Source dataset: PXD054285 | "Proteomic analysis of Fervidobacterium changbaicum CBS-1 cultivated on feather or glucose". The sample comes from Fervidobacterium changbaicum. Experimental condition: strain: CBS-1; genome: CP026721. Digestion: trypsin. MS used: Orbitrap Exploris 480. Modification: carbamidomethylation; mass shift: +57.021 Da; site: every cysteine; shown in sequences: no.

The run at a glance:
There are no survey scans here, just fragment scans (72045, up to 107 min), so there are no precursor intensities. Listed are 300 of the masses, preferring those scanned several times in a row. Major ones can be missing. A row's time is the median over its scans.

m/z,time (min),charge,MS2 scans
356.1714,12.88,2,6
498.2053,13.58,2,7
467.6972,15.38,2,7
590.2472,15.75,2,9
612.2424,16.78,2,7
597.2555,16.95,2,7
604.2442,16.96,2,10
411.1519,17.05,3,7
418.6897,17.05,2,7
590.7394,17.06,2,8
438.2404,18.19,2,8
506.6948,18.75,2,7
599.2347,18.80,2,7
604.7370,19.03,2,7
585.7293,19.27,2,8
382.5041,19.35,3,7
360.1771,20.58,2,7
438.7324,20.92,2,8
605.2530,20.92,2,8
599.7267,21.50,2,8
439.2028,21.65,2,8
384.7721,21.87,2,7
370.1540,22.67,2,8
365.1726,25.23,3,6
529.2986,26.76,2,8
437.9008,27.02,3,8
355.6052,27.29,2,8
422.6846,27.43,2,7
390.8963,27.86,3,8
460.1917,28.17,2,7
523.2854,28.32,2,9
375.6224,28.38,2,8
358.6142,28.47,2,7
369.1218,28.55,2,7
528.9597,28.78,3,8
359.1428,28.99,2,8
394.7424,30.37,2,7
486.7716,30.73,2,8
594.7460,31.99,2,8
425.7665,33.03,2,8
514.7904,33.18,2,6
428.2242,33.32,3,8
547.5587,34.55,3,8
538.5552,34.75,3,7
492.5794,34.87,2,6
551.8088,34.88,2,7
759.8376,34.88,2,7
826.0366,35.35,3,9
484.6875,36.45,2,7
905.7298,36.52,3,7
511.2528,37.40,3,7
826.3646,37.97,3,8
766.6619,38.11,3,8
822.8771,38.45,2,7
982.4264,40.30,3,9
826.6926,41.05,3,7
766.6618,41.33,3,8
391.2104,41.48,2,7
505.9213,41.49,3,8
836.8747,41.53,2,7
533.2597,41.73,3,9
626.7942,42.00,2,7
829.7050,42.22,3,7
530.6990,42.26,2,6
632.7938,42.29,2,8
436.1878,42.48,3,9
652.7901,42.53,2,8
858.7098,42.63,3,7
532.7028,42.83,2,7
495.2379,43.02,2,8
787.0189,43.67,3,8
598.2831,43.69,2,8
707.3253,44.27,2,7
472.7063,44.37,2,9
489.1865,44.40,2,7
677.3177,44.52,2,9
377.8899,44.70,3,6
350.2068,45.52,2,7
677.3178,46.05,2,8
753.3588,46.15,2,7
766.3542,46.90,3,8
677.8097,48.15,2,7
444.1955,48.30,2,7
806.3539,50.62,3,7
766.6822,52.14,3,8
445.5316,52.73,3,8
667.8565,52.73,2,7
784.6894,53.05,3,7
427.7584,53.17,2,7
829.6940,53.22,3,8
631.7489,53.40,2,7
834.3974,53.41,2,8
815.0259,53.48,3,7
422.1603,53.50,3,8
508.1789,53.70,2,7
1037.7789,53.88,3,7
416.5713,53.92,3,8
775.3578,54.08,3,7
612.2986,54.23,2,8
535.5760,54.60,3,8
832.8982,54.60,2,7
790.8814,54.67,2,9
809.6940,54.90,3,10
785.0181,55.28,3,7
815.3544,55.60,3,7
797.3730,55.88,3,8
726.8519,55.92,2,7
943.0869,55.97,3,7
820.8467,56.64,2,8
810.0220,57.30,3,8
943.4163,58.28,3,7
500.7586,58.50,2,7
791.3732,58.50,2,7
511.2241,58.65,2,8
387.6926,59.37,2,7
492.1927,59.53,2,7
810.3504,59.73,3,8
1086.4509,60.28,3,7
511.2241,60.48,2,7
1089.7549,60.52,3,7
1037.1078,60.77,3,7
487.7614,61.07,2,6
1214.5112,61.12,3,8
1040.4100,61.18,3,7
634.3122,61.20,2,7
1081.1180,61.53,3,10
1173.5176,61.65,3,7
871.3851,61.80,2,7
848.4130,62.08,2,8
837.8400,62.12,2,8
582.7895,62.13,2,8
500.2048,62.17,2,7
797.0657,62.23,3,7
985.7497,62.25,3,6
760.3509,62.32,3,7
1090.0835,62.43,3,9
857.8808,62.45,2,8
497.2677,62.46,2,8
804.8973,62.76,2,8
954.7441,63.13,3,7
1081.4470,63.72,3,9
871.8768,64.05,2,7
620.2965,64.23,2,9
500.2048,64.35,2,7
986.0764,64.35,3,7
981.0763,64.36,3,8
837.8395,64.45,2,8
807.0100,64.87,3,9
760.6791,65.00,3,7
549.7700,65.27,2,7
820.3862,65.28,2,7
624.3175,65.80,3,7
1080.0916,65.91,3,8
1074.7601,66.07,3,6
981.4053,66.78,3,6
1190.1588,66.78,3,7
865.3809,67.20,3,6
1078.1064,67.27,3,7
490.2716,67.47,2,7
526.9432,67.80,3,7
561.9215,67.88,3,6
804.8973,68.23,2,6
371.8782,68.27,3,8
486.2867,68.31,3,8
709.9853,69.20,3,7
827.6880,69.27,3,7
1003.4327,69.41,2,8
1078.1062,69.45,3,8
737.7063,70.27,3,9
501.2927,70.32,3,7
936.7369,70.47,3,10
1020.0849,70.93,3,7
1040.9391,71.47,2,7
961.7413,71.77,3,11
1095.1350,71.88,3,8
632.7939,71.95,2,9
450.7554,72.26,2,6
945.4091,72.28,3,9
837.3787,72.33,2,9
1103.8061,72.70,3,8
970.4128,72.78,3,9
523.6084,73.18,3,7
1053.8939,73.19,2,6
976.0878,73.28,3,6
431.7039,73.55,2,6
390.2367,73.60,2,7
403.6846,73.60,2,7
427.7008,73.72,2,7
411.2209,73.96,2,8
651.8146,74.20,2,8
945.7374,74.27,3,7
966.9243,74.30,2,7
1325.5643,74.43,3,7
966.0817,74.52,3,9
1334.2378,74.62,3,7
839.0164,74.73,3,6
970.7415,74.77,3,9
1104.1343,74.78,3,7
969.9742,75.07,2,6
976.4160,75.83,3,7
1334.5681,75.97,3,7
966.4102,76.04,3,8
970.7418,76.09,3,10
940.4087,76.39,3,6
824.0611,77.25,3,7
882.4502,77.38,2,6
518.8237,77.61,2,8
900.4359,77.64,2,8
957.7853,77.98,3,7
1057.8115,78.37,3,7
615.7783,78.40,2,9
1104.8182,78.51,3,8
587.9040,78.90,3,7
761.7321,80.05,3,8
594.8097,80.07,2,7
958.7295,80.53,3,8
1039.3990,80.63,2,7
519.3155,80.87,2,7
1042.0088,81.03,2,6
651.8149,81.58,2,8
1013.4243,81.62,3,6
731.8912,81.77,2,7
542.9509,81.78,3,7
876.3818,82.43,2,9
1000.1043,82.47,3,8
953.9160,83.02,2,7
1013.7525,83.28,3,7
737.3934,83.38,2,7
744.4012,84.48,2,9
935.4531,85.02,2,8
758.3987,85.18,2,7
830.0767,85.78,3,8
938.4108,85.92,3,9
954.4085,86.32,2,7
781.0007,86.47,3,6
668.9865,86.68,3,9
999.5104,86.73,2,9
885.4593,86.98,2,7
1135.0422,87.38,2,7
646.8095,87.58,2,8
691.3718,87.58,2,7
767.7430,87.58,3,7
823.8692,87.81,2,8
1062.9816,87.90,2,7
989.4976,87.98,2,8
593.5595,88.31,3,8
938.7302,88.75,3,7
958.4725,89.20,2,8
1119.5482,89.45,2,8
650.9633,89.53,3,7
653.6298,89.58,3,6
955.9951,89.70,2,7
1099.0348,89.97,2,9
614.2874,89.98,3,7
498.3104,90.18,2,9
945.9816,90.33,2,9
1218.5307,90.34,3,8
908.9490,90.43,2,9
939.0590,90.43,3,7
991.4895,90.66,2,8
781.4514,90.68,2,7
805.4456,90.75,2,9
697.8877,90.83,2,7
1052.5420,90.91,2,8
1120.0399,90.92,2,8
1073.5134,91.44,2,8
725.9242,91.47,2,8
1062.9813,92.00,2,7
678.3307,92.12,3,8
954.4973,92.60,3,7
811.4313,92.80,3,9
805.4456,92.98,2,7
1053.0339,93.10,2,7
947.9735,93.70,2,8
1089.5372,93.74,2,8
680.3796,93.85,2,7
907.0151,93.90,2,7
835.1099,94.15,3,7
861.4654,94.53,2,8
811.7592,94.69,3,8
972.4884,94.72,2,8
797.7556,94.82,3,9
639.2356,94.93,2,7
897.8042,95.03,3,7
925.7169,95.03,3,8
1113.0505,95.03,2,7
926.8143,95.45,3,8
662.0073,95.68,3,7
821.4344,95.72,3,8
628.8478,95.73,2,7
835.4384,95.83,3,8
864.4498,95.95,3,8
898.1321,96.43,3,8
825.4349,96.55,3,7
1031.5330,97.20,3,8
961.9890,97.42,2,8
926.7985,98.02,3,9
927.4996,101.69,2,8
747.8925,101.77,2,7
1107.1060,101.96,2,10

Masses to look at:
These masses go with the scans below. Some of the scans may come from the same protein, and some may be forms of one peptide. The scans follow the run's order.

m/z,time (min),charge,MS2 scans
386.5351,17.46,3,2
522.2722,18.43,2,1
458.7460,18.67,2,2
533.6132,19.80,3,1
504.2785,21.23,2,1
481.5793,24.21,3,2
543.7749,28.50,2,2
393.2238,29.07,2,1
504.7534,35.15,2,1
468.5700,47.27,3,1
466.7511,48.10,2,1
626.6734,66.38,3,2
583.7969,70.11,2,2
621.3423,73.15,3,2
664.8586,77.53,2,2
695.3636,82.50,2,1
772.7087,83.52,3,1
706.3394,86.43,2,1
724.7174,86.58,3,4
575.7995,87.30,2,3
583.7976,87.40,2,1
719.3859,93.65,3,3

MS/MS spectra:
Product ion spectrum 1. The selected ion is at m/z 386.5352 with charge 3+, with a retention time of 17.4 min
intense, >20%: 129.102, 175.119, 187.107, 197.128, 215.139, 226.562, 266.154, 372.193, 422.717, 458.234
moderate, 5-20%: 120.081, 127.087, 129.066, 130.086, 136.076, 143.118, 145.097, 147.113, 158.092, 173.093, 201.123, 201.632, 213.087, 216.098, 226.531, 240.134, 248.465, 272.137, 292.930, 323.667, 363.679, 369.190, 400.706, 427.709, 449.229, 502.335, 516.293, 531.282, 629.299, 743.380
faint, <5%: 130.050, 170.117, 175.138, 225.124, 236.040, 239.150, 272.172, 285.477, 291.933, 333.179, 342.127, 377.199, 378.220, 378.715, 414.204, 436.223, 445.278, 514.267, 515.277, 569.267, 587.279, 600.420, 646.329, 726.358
Explained peaks: 145.10: AT-28 internal | 158.09: y1-17 | 173.09: AT internal | 175.12: y1 | 201.63: y3^2+ | 213.09: PD internal | 215.14: a2 | 225.12: b2-18 | 266.15: y4^2+ | 323.67: y5^2+ | 342.13: PDE internal | 363.68: y6-17^2+ | 372.19: y6^2+ | 414.20: y7-17^2+ | 422.72: y7^2+ | 449.23: y8-18^2+ | 458.23: y8^2+ | 569.27: PDEAR internal | 629.30: y5-17 | 646.33: y5 | 726.36: y6-17 | 743.38: y6
Assignment: EIATPDEARR
Estimated confidence: near certain
Not ruled out: none found
Protein: 3-keto-5-aminohexanoate cleavage protein (CBS1_00040, A0ABX5QU47)

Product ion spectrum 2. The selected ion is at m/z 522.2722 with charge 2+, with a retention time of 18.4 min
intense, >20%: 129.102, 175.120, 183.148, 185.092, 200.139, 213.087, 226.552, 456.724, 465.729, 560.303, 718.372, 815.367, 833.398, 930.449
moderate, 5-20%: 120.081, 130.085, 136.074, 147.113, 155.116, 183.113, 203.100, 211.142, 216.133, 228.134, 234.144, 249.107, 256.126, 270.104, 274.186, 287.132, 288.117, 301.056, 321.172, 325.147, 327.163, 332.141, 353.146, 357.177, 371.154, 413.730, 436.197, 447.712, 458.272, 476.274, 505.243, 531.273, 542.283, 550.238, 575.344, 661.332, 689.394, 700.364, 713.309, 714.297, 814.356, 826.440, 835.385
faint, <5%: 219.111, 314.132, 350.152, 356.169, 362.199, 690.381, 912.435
Explained peaks: 129.10: y1-18 | 130.09: y1-17 | 147.11: y1 | 183.15: a2 | 185.09: PD-28 internal | 211.14: b2 | 213.09: PD internal | 216.13: y2-18 | 234.14: y2 | 327.16: PTQ internal | 357.18: GTPT internal | 362.20: y3 | 371.15: PDGT internal | 456.72: y9-18^2+ | 465.73: y9^2+ | 560.30: y5 | 700.36: y7-18 | 718.37: y7 | 833.40: y8 | 912.44: y9-18 | 930.45: y9
Assignment: LPDGTPTQSK
Estimated confidence: near certain
Not ruled out: none found
Protein: 3-keto-5-aminohexanoate cleavage protein (CBS1_00040, A0ABX5QU47)

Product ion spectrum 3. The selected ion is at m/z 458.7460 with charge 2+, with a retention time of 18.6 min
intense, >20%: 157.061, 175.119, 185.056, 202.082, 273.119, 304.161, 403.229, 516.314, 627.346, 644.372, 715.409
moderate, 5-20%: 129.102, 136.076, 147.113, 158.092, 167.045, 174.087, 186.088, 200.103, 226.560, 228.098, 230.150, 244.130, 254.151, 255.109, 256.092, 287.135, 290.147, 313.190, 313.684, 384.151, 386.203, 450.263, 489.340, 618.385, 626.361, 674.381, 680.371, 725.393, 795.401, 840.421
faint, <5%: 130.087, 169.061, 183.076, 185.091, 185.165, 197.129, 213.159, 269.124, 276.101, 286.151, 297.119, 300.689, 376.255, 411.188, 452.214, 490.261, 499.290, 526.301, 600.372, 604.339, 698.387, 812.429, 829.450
Explained peaks: 158.09: y1-17 | 174.09: a2 | 175.12: y1 | 185.06: b2-17 | 185.17: LV-28 internal | 186.09: NA internal | 200.10: AQ internal | 202.08: b2 | 213.16: LV internal | 255.11: b3-18 | 256.09: b3-17 | 273.12: b3 | 286.15: y2-18 | 287.14: y2-17 | 304.16: y2 | 313.68: y5-18^2+ | 384.15: b4-17 | 386.20: y3-17 | 403.23: y3 | 499.29: y4-17 | 516.31: y4 | 626.36: y5-18 | 627.35: y5-17 | 644.37: y5 | 698.39: y6-17 | 715.41: y6 | 812.43: y7-17 | 829.45: y7
Assignment: SNAQLVER
Estimated confidence: near certain
Not ruled out: none found
Protein: 3-keto-5-aminohexanoate cleavage protein (CBS1_00040, A0ABX5QU47)

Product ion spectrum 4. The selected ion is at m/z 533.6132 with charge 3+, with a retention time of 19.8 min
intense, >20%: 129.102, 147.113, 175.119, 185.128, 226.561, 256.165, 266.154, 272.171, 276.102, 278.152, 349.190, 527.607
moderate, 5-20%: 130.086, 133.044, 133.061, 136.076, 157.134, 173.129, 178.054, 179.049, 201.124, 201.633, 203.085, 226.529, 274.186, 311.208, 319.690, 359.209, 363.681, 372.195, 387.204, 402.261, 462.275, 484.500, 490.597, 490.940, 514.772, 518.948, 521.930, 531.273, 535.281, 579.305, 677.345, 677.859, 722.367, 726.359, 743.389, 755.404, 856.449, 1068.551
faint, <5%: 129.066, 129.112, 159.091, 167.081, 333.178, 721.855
Against scan 1, this peptide measures about 441.23 Da heavier. Recurring here: that scan's y1, y3^2+, y4^2+, y6 and y6^2+.
Explained peaks: 129.11: R immonium | 175.12: y1 | 201.12: a2 | 201.63: y3^2+ | 266.15: y4^2+ | 363.68: y6-17^2+ | 372.20: y6^2+ | 402.26: y3 | 490.60: y13^3+ | 514.77: y9^2+ | 527.61: precursor-18^3+ | 579.31: y10^2+ | 677.35: y12-17^2+ | 726.36: y6-17 | 743.39: y6 | 755.40: b7 | 856.45: b8 | 1068.55: b10
Assignment: EVGREIATPDEARR
Estimated confidence: near certain
Not ruled out: none found
Protein: 3-keto-5-aminohexanoate cleavage protein (CBS1_00040, A0ABX5QU47)

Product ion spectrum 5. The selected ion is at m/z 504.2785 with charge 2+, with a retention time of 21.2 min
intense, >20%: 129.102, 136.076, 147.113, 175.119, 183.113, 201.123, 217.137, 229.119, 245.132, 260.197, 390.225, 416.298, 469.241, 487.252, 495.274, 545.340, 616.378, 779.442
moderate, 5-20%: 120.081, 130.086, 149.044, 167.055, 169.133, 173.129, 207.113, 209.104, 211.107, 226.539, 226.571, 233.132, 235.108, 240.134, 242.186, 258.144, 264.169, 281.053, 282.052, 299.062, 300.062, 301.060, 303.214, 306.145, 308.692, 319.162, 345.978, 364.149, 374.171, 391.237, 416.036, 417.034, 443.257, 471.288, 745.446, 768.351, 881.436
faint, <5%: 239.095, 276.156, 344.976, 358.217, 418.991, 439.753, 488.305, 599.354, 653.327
Explained peaks: 136.08: Y immonium | 175.12: y1 | 201.12: a2 | 207.11: YA-28 internal | 211.11: b2-18 | 229.12: b2 | 235.11: YA internal | 242.19: IK internal | 264.17: y4-18^2+ | 303.21: y2 | 308.69: y5^2+ | 364.15: YAE internal | 374.17: b3-18 | 390.23: y6^2+ | 416.30: y3 | 495.27: precursor-18^2+ | 545.34: y4 | 599.35: y5-17 | 616.38: y5 | 779.44: y6
Assignment: EVYAEIKR
Estimated confidence: near certain
Not ruled out: none found
Protein: 3-keto-5-aminohexanoate cleavage protein (CBS1_00040, A0ABX5QU47)

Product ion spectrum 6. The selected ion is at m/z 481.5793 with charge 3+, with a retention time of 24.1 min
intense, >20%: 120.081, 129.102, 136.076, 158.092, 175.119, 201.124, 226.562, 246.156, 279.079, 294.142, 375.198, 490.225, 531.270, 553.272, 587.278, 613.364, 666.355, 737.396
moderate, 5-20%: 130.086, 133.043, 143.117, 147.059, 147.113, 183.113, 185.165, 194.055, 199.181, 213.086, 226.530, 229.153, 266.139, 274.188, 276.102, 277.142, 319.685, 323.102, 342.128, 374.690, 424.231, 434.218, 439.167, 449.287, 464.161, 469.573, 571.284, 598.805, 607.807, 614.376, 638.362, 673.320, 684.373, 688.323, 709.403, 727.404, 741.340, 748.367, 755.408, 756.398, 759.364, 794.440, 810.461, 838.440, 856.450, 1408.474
Relative to scan 4, this peptide measures about 156.10 Da lighter. Recurring here: scan 4's b7, b8 and y1. Shifted by that mass, divided by the ion's charge: scan 4's y3 to 246.16 (y2 here), y6 to 587.28 (y5 here), y6^2+ to 294.14 (y5^2+ here).
Explained peaks: 158.09: y1-17 | 175.12: y1 | 201.12: a2 | 213.09: PD internal | 246.16: y2 | 277.14: b5-18^2+ | 294.14: y5^2+ | 342.13: PDE internal | 375.20: y3 | 424.23: b4-18 | 490.23: y4 | 553.27: b5-18 | 571.28: b5 | 587.28: y5 | 598.81: y11-18^2+ | 607.81: y11^2+ | 666.36: b6-18 | 684.37: b6 | 688.32: y6 | 727.40: a7 | 737.40: b7-18 | 755.41: b7 | 759.36: y7 | 838.44: b8-18 | 856.45: b8
Assignment: EVGREIATPDEAR
Estimated confidence: near certain
Not ruled out: none found
Protein: 3-keto-5-aminohexanoate cleavage protein (CBS1_00040, A0ABX5QU47)

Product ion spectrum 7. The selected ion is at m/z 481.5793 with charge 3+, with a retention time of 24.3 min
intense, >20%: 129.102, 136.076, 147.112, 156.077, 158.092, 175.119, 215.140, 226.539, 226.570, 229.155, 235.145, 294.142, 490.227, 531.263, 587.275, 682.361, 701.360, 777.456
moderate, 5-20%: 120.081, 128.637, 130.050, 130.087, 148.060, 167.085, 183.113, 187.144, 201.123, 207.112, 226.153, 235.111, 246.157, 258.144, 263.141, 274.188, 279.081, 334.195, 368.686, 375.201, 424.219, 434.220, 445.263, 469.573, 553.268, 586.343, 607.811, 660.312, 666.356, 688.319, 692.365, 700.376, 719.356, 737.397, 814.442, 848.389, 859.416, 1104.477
The same precursor as scan 6 and at about the same time. Shared peaks include that scan's y1, y2, y3, y4, y5, y5^2+, y6 and y11^2+.
Explained peaks: 158.09: y1-17 | 175.12: y1 | 201.12: a2 | 246.16: y2 | 258.14: a3 | 294.14: y5^2+ | 375.20: y3 | 490.23: y4 | 553.27: b5-18 | 587.28: y5 | 607.81: y11^2+ | 666.36: b6-18 | 688.32: y6 | 737.40: b7-18
Assignment: EVGREIATPDEAR
Estimated confidence: near certain
Not ruled out: none found
Protein: 3-keto-5-aminohexanoate cleavage protein (CBS1_00040, A0ABX5QU47)

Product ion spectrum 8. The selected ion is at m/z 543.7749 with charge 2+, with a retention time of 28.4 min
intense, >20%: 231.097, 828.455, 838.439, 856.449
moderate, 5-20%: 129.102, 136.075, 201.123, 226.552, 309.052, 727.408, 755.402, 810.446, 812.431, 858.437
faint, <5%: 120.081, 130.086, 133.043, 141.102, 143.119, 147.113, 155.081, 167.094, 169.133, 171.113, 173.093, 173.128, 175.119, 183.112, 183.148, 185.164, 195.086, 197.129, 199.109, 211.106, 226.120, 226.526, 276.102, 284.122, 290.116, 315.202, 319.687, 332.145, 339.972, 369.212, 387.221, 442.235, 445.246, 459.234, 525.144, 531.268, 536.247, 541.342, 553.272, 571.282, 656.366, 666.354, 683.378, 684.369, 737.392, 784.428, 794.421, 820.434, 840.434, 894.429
Against scan 6, the neutral mass is about 356.18 Da lighter. Recurring here: that scan's b5, b6, b7 and b8. Shifted by that mass: scan 6's y5 to 231.10 (y2 here), y6 to 332.15 (y3 here).
Explained peaks: 155.08: AT-18 internal | 171.11: TP-28 internal | 173.09: AT internal | 199.11: TP internal | 201.12: a2 | 211.11: b2-18 | 231.10: y2 | 332.15: y3 | 442.24: b4 | 553.27: b5-18 | 571.28: b5 | 666.35: b6-18 | 684.37: b6 | 727.41: a7 | 737.39: b7-18 | 755.40: b7 | 828.46: a8 | 838.44: b8-18 | 856.45: b8 | 858.44: y8
Assignment: EVGREIATPD
Estimated confidence: near certain
Not ruled out: none found
Protein: 3-keto-5-aminohexanoate cleavage protein (CBS1_00040, A0ABX5QU47)

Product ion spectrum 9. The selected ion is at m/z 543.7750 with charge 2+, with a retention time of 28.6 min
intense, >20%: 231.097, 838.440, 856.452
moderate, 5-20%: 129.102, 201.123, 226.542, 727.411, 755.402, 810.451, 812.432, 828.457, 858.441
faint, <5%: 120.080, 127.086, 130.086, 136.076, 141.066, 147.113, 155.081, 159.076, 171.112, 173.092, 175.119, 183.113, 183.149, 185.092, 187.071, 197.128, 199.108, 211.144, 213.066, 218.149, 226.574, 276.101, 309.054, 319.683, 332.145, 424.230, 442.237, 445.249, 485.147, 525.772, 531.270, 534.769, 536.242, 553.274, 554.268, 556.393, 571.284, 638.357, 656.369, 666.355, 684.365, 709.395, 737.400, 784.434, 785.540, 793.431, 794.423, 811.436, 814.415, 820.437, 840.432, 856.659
The same precursor as scan 8 and at about the same time. Recurring here: that scan's b4, b5, b6, b7, b8, y2, y3 and y8.
Explained peaks: 155.08: AT-18 internal | 171.11: TP-28 internal | 173.09: AT internal | 199.11: TP internal | 201.12: a2 | 231.10: y2 | 332.15: y3 | 424.23: b4-18 | 442.24: b4 | 534.77: precursor-18^2+ | 553.27: b5-18 | 571.28: b5 | 656.37: a6 | 666.36: b6-18 | 684.37: b6 | 727.41: a7 | 737.40: b7-18 | 755.40: b7 | 828.46: a8 | 838.44: b8-18 | 856.45: b8 | 858.44: y8
Assignment: EVGREIATPD
Estimated confidence: near certain
Not ruled out: none found
Protein: 3-keto-5-aminohexanoate cleavage protein (CBS1_00040, A0ABX5QU47)

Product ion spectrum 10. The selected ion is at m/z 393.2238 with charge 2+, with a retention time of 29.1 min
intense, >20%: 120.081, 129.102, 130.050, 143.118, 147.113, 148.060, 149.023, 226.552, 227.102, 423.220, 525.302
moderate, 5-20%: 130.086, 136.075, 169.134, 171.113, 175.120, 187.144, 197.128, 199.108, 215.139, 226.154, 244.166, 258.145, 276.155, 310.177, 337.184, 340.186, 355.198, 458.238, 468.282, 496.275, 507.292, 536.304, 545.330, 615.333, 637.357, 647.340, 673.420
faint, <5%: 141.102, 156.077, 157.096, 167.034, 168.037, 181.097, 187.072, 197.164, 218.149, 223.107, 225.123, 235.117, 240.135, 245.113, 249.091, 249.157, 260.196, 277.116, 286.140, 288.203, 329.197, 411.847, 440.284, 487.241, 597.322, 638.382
Explained peaks: 130.05: y1-18 | 143.12: a2 | 148.06: y1 | 171.11: b2 | 337.18: KPE-18 internal | 340.19: PEI internal | 355.20: KPE internal | 468.28: IKPE internal | 487.24: y4 | 507.29: b5-18 | 525.30: b5 | 597.32: y5-18 | 615.33: y5 | 638.38: b6
Assignment: GIKPEIE
Estimated confidence: very likely
Not ruled out: none found
Protein: 3-keto-5-aminohexanoate cleavage protein (CBS1_00040, A0ABX5QU47)

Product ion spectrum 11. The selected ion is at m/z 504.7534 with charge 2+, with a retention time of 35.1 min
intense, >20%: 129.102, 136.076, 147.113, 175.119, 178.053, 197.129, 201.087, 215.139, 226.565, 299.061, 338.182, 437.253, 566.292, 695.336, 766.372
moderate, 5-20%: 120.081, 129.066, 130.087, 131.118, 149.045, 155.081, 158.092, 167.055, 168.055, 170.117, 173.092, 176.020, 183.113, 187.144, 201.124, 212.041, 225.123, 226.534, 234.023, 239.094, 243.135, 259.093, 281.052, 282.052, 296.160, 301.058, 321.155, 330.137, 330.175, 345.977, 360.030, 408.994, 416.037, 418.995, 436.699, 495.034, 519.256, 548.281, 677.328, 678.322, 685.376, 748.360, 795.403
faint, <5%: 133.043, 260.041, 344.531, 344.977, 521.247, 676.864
Explained peaks: 136.08: Y immonium | 158.09: y1-17 | 173.09: AE-28 internal | 175.12: y1 | 201.09: AE internal | 215.14: a2 | 225.12: b2-18 | 243.14: b2 | 259.09: EE internal | 296.16: b3-18 | 321.16: y2-17 | 338.18: y2 | 437.25: y3 | 548.28: y4-18 | 566.29: y4 | 677.33: y5-18 | 695.34: y5 | 748.36: y6-18 | 766.37: y6
Assignment: EIAEEVYR
Estimated confidence: near certain
Not ruled out: none found
Protein: 3-keto-5-aminohexanoate cleavage protein (CBS1_00040, A0ABX5QU47)

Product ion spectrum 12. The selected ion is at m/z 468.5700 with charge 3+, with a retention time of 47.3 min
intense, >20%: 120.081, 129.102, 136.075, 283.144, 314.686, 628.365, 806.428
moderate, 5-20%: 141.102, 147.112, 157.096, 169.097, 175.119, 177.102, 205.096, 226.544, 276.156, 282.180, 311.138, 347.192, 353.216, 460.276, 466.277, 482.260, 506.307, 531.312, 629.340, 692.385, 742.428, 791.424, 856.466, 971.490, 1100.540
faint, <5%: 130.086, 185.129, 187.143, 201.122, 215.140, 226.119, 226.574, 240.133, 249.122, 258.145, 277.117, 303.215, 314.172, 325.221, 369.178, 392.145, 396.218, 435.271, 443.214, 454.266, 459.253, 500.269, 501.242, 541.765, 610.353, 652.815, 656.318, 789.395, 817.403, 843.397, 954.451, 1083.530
Explained peaks: 120.08: F immonium | 129.10: a2 | 130.09: y1-17 | 136.08: Y immonium | 147.11: y1 | 157.10: b2 | 303.22: y2 | 392.15: FED internal | 466.28: y3 | 541.77: y8-18^2+ | 629.34: y4 | 652.82: y10^2+ | 742.43: y5 | 856.47: y6 | 954.45: y7-17 | 971.49: y7 | 1100.54: y8
Assignment: VGFEDNIYYRK
Estimated confidence: near certain
Not ruled out: none found
Protein: 3-keto-5-aminohexanoate cleavage protein (CBS1_00040, A0ABX5QU47)
Probable co-eluting peptide: KNWALFR (2+), giving 175.12: y1 | 435.27: y3 | 506.31: y4 | 692.39: y5 | 806.43: y6

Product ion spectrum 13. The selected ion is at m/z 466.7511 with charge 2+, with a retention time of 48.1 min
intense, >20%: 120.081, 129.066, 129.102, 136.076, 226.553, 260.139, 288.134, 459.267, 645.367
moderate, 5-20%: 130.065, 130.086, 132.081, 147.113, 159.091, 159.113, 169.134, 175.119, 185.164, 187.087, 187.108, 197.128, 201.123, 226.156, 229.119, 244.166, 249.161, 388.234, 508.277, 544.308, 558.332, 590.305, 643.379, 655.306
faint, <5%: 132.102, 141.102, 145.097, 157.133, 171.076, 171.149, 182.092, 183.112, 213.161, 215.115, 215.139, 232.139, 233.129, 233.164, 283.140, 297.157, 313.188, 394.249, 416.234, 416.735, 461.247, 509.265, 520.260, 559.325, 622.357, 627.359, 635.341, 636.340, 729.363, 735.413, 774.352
Explained peaks: 159.09: W immonium | 175.12: y1 | 215.12: y2-17 | 232.14: y2 | 260.14: a2 | 288.13: b2 | 388.23: y4 | 416.23: y8^2+ | 459.27: y5 | 558.33: y6 | 627.36: y7-18 | 645.37: y7
Assignment: TWSVAGVGR
Estimated confidence: near certain
Not ruled out: none found
Protein: 3-keto-5-aminohexanoate cleavage protein (CBS1_00040, A0ABX5QU47)

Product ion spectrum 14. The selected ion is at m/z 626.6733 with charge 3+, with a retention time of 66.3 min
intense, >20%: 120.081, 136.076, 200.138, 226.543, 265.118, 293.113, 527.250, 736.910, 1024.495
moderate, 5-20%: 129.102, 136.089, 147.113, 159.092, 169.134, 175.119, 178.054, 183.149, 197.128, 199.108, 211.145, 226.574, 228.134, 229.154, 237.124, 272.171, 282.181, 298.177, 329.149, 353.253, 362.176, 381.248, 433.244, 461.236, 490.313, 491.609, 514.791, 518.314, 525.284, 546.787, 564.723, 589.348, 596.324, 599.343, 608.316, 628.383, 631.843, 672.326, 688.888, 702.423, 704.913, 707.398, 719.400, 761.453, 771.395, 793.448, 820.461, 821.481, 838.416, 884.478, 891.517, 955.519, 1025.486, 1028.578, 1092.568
Explained peaks: 136.08: Y immonium | 175.12: y1 | 265.12: a2 | 282.18: PLA internal | 293.11: b2 | 381.25: PLAV internal | 491.61: y14^3+ | 514.79: y10-64^2+ | 525.28: y5 | 546.79: y10^2+ | 589.35: PLAVHA internal | 596.32: y11^2+ | 631.84: y12^2+ | 672.33: y6 | 704.91: y14-64^2+ | 707.40: y7-64 | 736.91: y14^2+ | 761.45: y15-64^2+ | 771.40: y7 | 793.45: y15^2+ | 884.48: y8 | 891.52: y9-64 | 955.52: y9 | 1028.58: y10-64 | 1092.57: y10
Assignment: YELPLAVHAIVM(+15.99)GGHVR
Estimated confidence: near certain
Not ruled out: none found
Protein: 3-keto-5-aminohexanoate cleavage protein (CBS1_00040, A0ABX5QU47)

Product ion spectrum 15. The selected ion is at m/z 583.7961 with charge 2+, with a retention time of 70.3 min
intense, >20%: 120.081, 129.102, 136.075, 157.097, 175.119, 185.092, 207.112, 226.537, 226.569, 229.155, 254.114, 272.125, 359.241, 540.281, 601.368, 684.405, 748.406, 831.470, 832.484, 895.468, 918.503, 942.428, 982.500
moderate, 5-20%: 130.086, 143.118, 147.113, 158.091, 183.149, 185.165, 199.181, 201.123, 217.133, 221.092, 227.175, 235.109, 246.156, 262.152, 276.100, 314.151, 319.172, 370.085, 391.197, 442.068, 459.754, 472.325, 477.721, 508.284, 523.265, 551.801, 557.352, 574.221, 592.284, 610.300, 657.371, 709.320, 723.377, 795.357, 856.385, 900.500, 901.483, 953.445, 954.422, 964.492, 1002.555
Explained peaks: 120.08: F immonium | 157.10: a2 | 158.09: y1-17 | 175.12: y1 | 185.09: b2 | 199.18: LL-28 internal | 207.11: SF-28 internal | 227.18: LL internal | 235.11: SF internal | 246.16: y2 | 254.11: b3-18 | 272.13: b3 | 359.24: y3 | 472.33: y4 | 508.28: y9-64^2+ | 540.28: y9^2+ | 551.80: precursor-64^2+ | 601.37: y5 | 684.41: y6-64 | 748.41: y6 | 831.47: y7-64 | 895.47: y7 | 918.50: y8-64 | 964.49: y8-18 | 982.50: y8
Assignment: SPSFM(+15.99)ELLAR
Estimated confidence: near certain
Not ruled out: none found
Protein: 3-keto-5-aminohexanoate cleavage protein (CBS1_00040, A0ABX5QU47)

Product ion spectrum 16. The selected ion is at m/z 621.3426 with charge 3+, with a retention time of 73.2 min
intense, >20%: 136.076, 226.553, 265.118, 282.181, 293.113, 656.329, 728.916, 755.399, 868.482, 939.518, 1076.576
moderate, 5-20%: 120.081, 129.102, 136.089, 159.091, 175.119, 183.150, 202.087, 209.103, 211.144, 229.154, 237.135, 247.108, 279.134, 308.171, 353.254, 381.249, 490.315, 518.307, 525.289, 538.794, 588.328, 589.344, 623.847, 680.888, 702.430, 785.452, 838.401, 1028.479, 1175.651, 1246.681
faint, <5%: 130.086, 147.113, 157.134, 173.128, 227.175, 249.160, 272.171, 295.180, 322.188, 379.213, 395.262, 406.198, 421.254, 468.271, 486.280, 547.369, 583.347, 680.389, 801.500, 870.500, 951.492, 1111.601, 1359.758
Relative to scan 14, the neutral mass is about 15.99 Da lighter. The peaks in common include scan 14's b2, y1 and y5. Shifted by that mass: that scan's y6 to 656.33, y7 to 755.40, y8 to 868.48, y9 to 939.52, y10 to 1076.58.
Explained peaks: 136.08: Y immonium | 175.12: y1 | 183.15: LP-28 internal | 209.10: HA internal | 211.14: LP internal | 237.14: VH internal | 265.12: a2 | 282.18: PLA internal | 293.11: b2 | 308.17: AVH internal | 322.19: HAI internal | 381.25: PLAV internal | 406.20: b3 | 421.25: LAVH internal | 468.27: y4 | 486.28: y14^3+ | 518.31: PLAVH internal | 525.29: y5 | 538.79: y10^2+ | 588.33: y11^2+ | 589.34: PLAVHA internal | 623.85: y12^2+ | 656.33: y6 | 680.39: y13^2+ | 728.92: y14^2+ | 755.40: y7 | 785.45: y15^2+ | 868.48: y8 | 939.52: y9 | 1076.58: y10 | 1175.65: y11 | 1246.68: y12 | 1359.76: y13
Assignment: YELPLAVHAIVMGGHVR
Estimated confidence: near certain
Not ruled out: none found
Protein: 3-keto-5-aminohexanoate cleavage protein (CBS1_00040, A0ABX5QU47)

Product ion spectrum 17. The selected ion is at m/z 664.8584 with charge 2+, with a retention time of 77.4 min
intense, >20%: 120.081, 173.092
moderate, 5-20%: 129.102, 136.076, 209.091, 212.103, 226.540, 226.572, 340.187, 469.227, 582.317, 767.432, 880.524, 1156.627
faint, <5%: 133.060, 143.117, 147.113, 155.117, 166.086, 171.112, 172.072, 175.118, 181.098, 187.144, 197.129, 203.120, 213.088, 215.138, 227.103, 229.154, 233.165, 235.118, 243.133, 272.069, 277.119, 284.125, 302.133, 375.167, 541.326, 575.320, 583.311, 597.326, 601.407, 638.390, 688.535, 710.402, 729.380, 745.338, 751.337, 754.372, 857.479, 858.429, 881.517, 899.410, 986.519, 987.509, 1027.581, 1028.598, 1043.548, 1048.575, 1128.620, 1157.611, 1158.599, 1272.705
Relative to scan 10, this peptide measures about 543.27 Da heavier. The peaks in common include that scan's b2 and b6. Shifted by that mass: that scan's y5 to 1158.60 (y10 here).
Explained peaks: 120.08: F immonium | 143.12: a2 | 171.11: b2 | 173.09: y2 | 209.09: PE-18 internal | 215.14: EI-28 internal | 227.10: PE internal | 243.13: EI internal | 277.12: FE internal | 284.13: y3-18 | 302.13: y3 | 340.19: PEI internal | 469.23: PEIE internal | 582.32: PEIEI internal | 638.39: b6 | 729.38: PEIEIF internal | 767.43: b7 | 880.52: b8 | 1027.58: b9 | 1156.63: b10 | 1158.60: y10
Assignment: GIKPEIEIFEPG
Estimated confidence: near certain
Not ruled out: none found
Protein: 3-keto-5-aminohexanoate cleavage protein (CBS1_00040, A0ABX5QU47)

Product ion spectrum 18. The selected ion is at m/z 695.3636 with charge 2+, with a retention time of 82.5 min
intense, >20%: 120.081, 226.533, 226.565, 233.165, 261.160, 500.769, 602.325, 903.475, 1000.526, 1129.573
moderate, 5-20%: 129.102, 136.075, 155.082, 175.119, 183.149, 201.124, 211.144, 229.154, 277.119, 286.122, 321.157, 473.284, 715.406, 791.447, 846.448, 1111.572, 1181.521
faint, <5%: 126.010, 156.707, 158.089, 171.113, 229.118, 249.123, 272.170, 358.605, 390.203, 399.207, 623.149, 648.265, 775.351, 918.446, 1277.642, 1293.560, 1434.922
Explained peaks: 120.08: F immonium | 155.08: PG internal | 158.09: y1-17 | 175.12: y1 | 233.17: a2 | 249.12: FE-28 internal | 261.16: b2 | 277.12: FE internal | 286.12: PGM internal | 390.20: b3 | 399.21: PGMI internal | 473.28: y4 | 500.77: y9^2+ | 602.33: y5 | 715.41: y6 | 846.45: y7 | 903.48: y8 | 1000.53: y9 | 1111.57: y10-18 | 1129.57: y10
Assignment: IFEPGMIENALR
Estimated confidence: near certain
Not ruled out: none found
Protein: 3-keto-5-aminohexanoate cleavage protein (CBS1_00040, A0ABX5QU47)

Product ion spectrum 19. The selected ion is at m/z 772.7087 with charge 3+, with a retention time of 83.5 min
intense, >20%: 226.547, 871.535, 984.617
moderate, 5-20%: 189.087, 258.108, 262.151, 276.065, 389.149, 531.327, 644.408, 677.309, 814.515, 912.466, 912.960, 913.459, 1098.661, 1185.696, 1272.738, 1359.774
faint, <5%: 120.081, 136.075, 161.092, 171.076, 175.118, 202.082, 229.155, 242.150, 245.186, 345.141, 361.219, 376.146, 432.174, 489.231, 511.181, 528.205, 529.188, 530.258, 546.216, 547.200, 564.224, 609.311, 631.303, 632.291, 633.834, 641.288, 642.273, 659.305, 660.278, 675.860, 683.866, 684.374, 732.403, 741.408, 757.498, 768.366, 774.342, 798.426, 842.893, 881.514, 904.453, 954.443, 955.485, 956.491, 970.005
Explained peaks: 120.08: F immonium | 175.12: y1 | 276.07: b2 | 389.15: b3 | 530.26: y4 | 631.30: y5 | 768.37: y6 | 842.89: y15-17^2+ | 954.44: y7 | 955.49: y17-18^2+
Assignment: CDIIIQFSTGGAVWHTPEER
Estimated confidence: very likely
Not ruled out: none found
Protein: 3-keto-5-aminohexanoate cleavage protein (CBS1_00040, A0ABX5QU47)

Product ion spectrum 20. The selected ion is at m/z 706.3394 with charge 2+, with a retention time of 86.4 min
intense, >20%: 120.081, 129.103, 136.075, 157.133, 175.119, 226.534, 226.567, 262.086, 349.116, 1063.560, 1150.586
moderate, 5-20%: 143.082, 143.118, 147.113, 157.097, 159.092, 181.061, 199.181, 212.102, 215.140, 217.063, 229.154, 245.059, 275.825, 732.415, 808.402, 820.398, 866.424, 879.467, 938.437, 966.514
Explained peaks: 120.08: F immonium | 175.12: y1 | 245.06: b2-17 | 262.09: b2 | 349.12: b3 | 732.42: y6 | 879.47: y7 | 966.51: y8 | 1063.56: y9 | 1150.59: y10
Assignment: M(+15.99)NSPSFMELLAR
Estimated confidence: near certain
Not ruled out: none found
Protein: 3-keto-5-aminohexanoate cleavage protein (CBS1_00040, A0ABX5QU47)

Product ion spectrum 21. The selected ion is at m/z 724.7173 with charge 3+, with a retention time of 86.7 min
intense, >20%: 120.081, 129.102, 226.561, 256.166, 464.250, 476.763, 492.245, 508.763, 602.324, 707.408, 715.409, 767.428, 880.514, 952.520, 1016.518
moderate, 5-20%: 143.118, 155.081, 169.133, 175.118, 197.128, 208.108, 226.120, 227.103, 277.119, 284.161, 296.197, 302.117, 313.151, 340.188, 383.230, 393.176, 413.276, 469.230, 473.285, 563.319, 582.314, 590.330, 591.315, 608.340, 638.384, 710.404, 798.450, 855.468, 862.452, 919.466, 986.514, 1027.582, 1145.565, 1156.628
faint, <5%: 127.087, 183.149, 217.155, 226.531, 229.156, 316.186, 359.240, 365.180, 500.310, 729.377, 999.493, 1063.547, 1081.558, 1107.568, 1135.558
Relative to scan 18, this peptide measures about 782.42 Da heavier. Shared peaks include scan 18's y1, y4, y5 and y6.
Explained peaks: 120.08: F immonium | 143.12: a2 | 175.12: y1 | 302.12: PGM(+15.99) internal | 340.19: PEI internal | 359.24: y3 | 469.23: PEIE internal | 473.29: y4 | 476.76: y9-64^2+ | 508.76: y9^2+ | 582.31: PEIEI internal | 602.32: y5 | 638.38: b6 | 715.41: y6 | 729.38: b13^2+ | 767.43: b7 | 798.45: y7-64 | 855.47: y8-64 | 862.45: y7 | 880.51: b8 | 919.47: y8 | 952.52: y9-64 | 999.49: y9-17 | 1016.52: y9 | 1027.58: b9 | 1081.56: y10-64 | 1145.57: y10 | 1156.63: b10
Assignment: GIKPEIEIFEPGM(+15.99)IENALR
Estimated confidence: near certain
Not ruled out: none found
Protein: 3-keto-5-aminohexanoate cleavage protein (CBS1_00040, A0ABX5QU47)

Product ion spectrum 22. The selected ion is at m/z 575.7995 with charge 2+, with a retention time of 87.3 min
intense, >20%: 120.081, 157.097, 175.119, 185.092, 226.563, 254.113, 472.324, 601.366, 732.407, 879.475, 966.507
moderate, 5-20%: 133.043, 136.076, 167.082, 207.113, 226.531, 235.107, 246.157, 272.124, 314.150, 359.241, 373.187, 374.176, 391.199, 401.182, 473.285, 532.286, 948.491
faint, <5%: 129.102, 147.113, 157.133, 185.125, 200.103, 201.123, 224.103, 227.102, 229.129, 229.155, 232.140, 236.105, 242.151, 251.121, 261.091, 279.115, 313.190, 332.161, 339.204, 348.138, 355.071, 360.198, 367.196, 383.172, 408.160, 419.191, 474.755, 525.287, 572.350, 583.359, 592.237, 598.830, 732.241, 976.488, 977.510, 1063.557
Compared with scan 15, this peptide measures about 15.99 Da lighter. Recurring here: that scan's b2, b3, y1, y2, y3, y4 and y5. Moved by the same mass, divided by the ion's charge: that scan's y6 to 732.41, y7 to 879.48, y8 to 966.51, y9^2+ to 532.29.
Explained peaks: 120.08: F immonium | 157.10: a2 | 167.08: b2-18 | 175.12: y1 | 185.09: b2 | 207.11: SF-28 internal | 229.13: y2-17 | 235.11: SF internal | 246.16: y2 | 251.12: FM-28 internal | 254.11: b3-18 | 261.09: ME internal | 272.12: b3 | 279.12: FM internal | 314.15: PSF-18 internal | 332.16: PSF internal | 359.24: y3 | 374.18: MEL internal | 391.20: a4 | 401.18: b4-18 | 408.16: FME internal | 419.19: b4 | 472.32: y4 | 474.76: y8-18^2+ | 532.29: y9^2+ | 583.36: y5-18 | 601.37: y5 | 732.41: y6 | 879.48: y7 | 948.49: y8-18 | 966.51: y8 | 976.49: b9 | 1063.56: y9
Assignment: SPSFMELLAR
Estimated confidence: near certain
Not ruled out: none found
Protein: 3-keto-5-aminohexanoate cleavage protein (CBS1_00040, A0ABX5QU47)

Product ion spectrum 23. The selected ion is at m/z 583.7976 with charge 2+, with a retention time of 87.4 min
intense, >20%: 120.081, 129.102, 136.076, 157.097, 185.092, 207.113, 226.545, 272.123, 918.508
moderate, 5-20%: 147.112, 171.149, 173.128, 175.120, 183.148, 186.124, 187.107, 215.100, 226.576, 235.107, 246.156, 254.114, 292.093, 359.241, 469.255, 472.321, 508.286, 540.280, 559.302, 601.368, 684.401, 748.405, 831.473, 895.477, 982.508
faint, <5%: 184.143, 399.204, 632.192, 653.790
The same precursor as scan 15, but 17 min later. The peaks in common include scan 15's y2, y3, y4, y5, y6, y7, y8 and y9^2+.
Explained peaks: 120.08: F immonium | 157.10: a2 | 175.12: y1 | 185.09: b2 | 246.16: y2 | 254.11: b3-18 | 272.12: b3 | 359.24: y3 | 472.32: y4 | 508.29: y9-64^2+ | 540.28: y9^2+ | 601.37: y5 | 684.40: y6-64 | 748.41: y6 | 831.47: y7-64 | 895.48: y7 | 918.51: y8-64 | 982.51: y8
Assignment: SPSFM(+15.99)ELLAR
Estimated confidence: near certain
Not ruled out: none found
Protein: 3-keto-5-aminohexanoate cleavage protein (CBS1_00040, A0ABX5QU47)

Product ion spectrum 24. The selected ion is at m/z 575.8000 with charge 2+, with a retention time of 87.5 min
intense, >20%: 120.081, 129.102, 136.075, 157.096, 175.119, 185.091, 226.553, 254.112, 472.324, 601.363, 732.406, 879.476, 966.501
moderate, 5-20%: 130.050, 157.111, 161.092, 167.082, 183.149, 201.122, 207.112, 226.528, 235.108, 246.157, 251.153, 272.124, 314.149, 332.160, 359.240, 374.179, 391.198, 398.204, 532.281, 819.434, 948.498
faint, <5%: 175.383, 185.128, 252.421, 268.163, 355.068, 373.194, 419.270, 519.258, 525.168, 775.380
The same precursor as scan 22 and at about the same time. Shared peaks include scan 22's y2, y3, y4, y5, y6, y7, y8 and y9^2+.
Explained peaks: 120.08: F immonium | 157.10: a2 | 167.08: b2-18 | 175.12: y1 | 185.09: b2 | 185.13: LA internal | 207.11: SF-28 internal | 235.11: SF internal | 246.16: y2 | 254.11: b3-18 | 272.12: b3 | 314.15: PSF-18 internal | 332.16: PSF internal | 359.24: y3 | 472.32: y4 | 532.28: y9^2+ | 601.36: y5 | 732.41: y6 | 879.48: y7 | 948.50: y8-18 | 966.50: y8
Assignment: SPSFMELLAR
Estimated confidence: near certain
Not ruled out: none found
Protein: 3-keto-5-aminohexanoate cleavage protein (CBS1_00040, A0ABX5QU47)

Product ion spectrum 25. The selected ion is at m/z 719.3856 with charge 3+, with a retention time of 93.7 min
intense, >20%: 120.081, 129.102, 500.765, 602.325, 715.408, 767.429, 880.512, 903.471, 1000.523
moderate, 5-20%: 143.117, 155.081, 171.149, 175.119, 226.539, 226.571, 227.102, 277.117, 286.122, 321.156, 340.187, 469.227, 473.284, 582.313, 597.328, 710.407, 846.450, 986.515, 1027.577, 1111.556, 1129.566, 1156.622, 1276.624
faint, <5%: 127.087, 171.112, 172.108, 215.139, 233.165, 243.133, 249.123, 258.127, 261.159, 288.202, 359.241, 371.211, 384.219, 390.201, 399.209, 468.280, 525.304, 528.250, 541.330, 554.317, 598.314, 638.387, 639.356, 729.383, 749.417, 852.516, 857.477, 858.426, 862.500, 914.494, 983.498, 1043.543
Relative to scan 21, this peptide measures about 16.00 Da lighter. Recurring here: that scan's b8, b9, b10, y1, y3, y4, y5 and y6. Moved by the same mass, divided by the ion's charge: that scan's y7 to 846.45, y8 to 903.47, y9 to 1000.52, y9^2+ to 500.77, y10 to 1129.57.
Explained peaks: 120.08: F immonium | 127.09: PG-28 internal | 143.12: a2 | 155.08: PG internal | 171.11: b2 | 175.12: y1 | 215.14: EI-28 internal | 227.10: PE internal | 233.17: IF-28 internal | 243.13: EI internal | 249.12: FE-28 internal | 261.16: IF internal | 277.12: FE internal | 286.12: PGM internal | 288.20: y2 | 340.19: PEI internal | 359.24: y3 | 384.22: b7^2+ | 390.20: EIF internal | 399.21: PGMI internal | 468.28: IKPE internal | 469.23: PEIE internal | 473.28: y4 | 500.77: y9^2+ | 525.30: b5 | 528.25: PGMIE internal | 582.31: PEIEI internal | 602.33: y5 | 638.39: b6 | 715.41: y6 | 729.38: PEIEIF internal | 749.42: b7-18 | 767.43: b7 | 846.45: y7 | 852.52: a8 | 862.50: b8-18 | 880.51: b8 | 903.47: y8 | 983.50: y9-17 | 1000.52: y9 | 1027.58: b9 | 1111.56: y10-18 | 1129.57: y10 | 1156.62: b10 | 1276.62: y11
Assignment: GIKPEIEIFEPGMIENALR
Estimated confidence: near certain
Not ruled out: none found
Protein: 3-keto-5-aminohexanoate cleavage protein (CBS1_00040, A0ABX5QU47)

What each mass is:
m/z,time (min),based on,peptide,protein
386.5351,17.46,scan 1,EIATPDEARR,3-keto-5-aminohexanoate cleavage protein (A0ABX5QU47)
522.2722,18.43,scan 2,LPDGTPTQSK,3-keto-5-aminohexanoate cleavage protein (A0ABX5QU47)
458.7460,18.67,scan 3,SNAQLVER,3-keto-5-aminohexanoate cleavage protein (A0ABX5QU47)
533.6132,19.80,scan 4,EVGREIATPDEARR,3-keto-5-aminohexanoate cleavage protein (A0ABX5QU47)
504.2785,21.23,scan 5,EVYAEIKR,3-keto-5-aminohexanoate cleavage protein (A0ABX5QU47)
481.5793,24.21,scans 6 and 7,EVGREIATPDEAR,3-keto-5-aminohexanoate cleavage protein (A0ABX5QU47)
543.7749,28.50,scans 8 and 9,EVGREIATPD,3-keto-5-aminohexanoate cleavage protein (A0ABX5QU47)
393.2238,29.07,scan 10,GIKPEIE,3-keto-5-aminohexanoate cleavage protein (A0ABX5QU47)
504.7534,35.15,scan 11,EIAEEVYR,3-keto-5-aminohexanoate cleavage protein (A0ABX5QU47)
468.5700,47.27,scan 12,VGFEDNIYYRK,3-keto-5-aminohexanoate cleavage protein (A0ABX5QU47)
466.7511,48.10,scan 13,TWSVAGVGR,3-keto-5-aminohexanoate cleavage protein (A0ABX5QU47)
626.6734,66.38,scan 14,YELPLAVHAIVM(+15.99)GGHVR,3-keto-5-aminohexanoate cleavage protein (A0ABX5QU47)
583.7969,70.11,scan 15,SPSFM(+15.99)ELLAR,3-keto-5-aminohexanoate cleavage protein (A0ABX5QU47)
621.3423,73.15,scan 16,YELPLAVHAIVMGGHVR,3-keto-5-aminohexanoate cleavage protein (A0ABX5QU47)
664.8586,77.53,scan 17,GIKPEIEIFEPG,3-keto-5-aminohexanoate cleavage protein (A0ABX5QU47)
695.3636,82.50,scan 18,IFEPGMIENALR,3-keto-5-aminohexanoate cleavage protein (A0ABX5QU47)
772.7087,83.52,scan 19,CDIIIQFSTGGAVWHTPEER,3-keto-5-aminohexanoate cleavage protein (A0ABX5QU47)
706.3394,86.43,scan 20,M(+15.99)NSPSFMELLAR,3-keto-5-aminohexanoate cleavage protein (A0ABX5QU47)
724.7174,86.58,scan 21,GIKPEIEIFEPGM(+15.99)IENALR,3-keto-5-aminohexanoate cleavage protein (A0ABX5QU47)
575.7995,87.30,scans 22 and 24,SPSFMELLAR,3-keto-5-aminohexanoate cleavage protein (A0ABX5QU47)
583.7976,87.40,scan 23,SPSFM(+15.99)ELLAR,3-keto-5-aminohexanoate cleavage protein (A0ABX5QU47)
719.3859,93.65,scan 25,GIKPEIEIFEPGMIENALR,3-keto-5-aminohexanoate cleavage protein (A0ABX5QU47)

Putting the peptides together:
- Scans 1, 2, 3, 4, 5, 6, 7, 8, 9, 10, 11, 12, 13, 14, 15, 16, 17, 18, 19, 20, 21, 22, 23, 24 and 25: 18 peptides of 3-keto-5-aminohexanoate cleavage protein (CBS1_00040, A0ABX5QU47). These scans cover residues 29-36, 51-68, 74-93, 119-130, 136-154, 196-232, 238-245 and 252-265 of its 271 residues.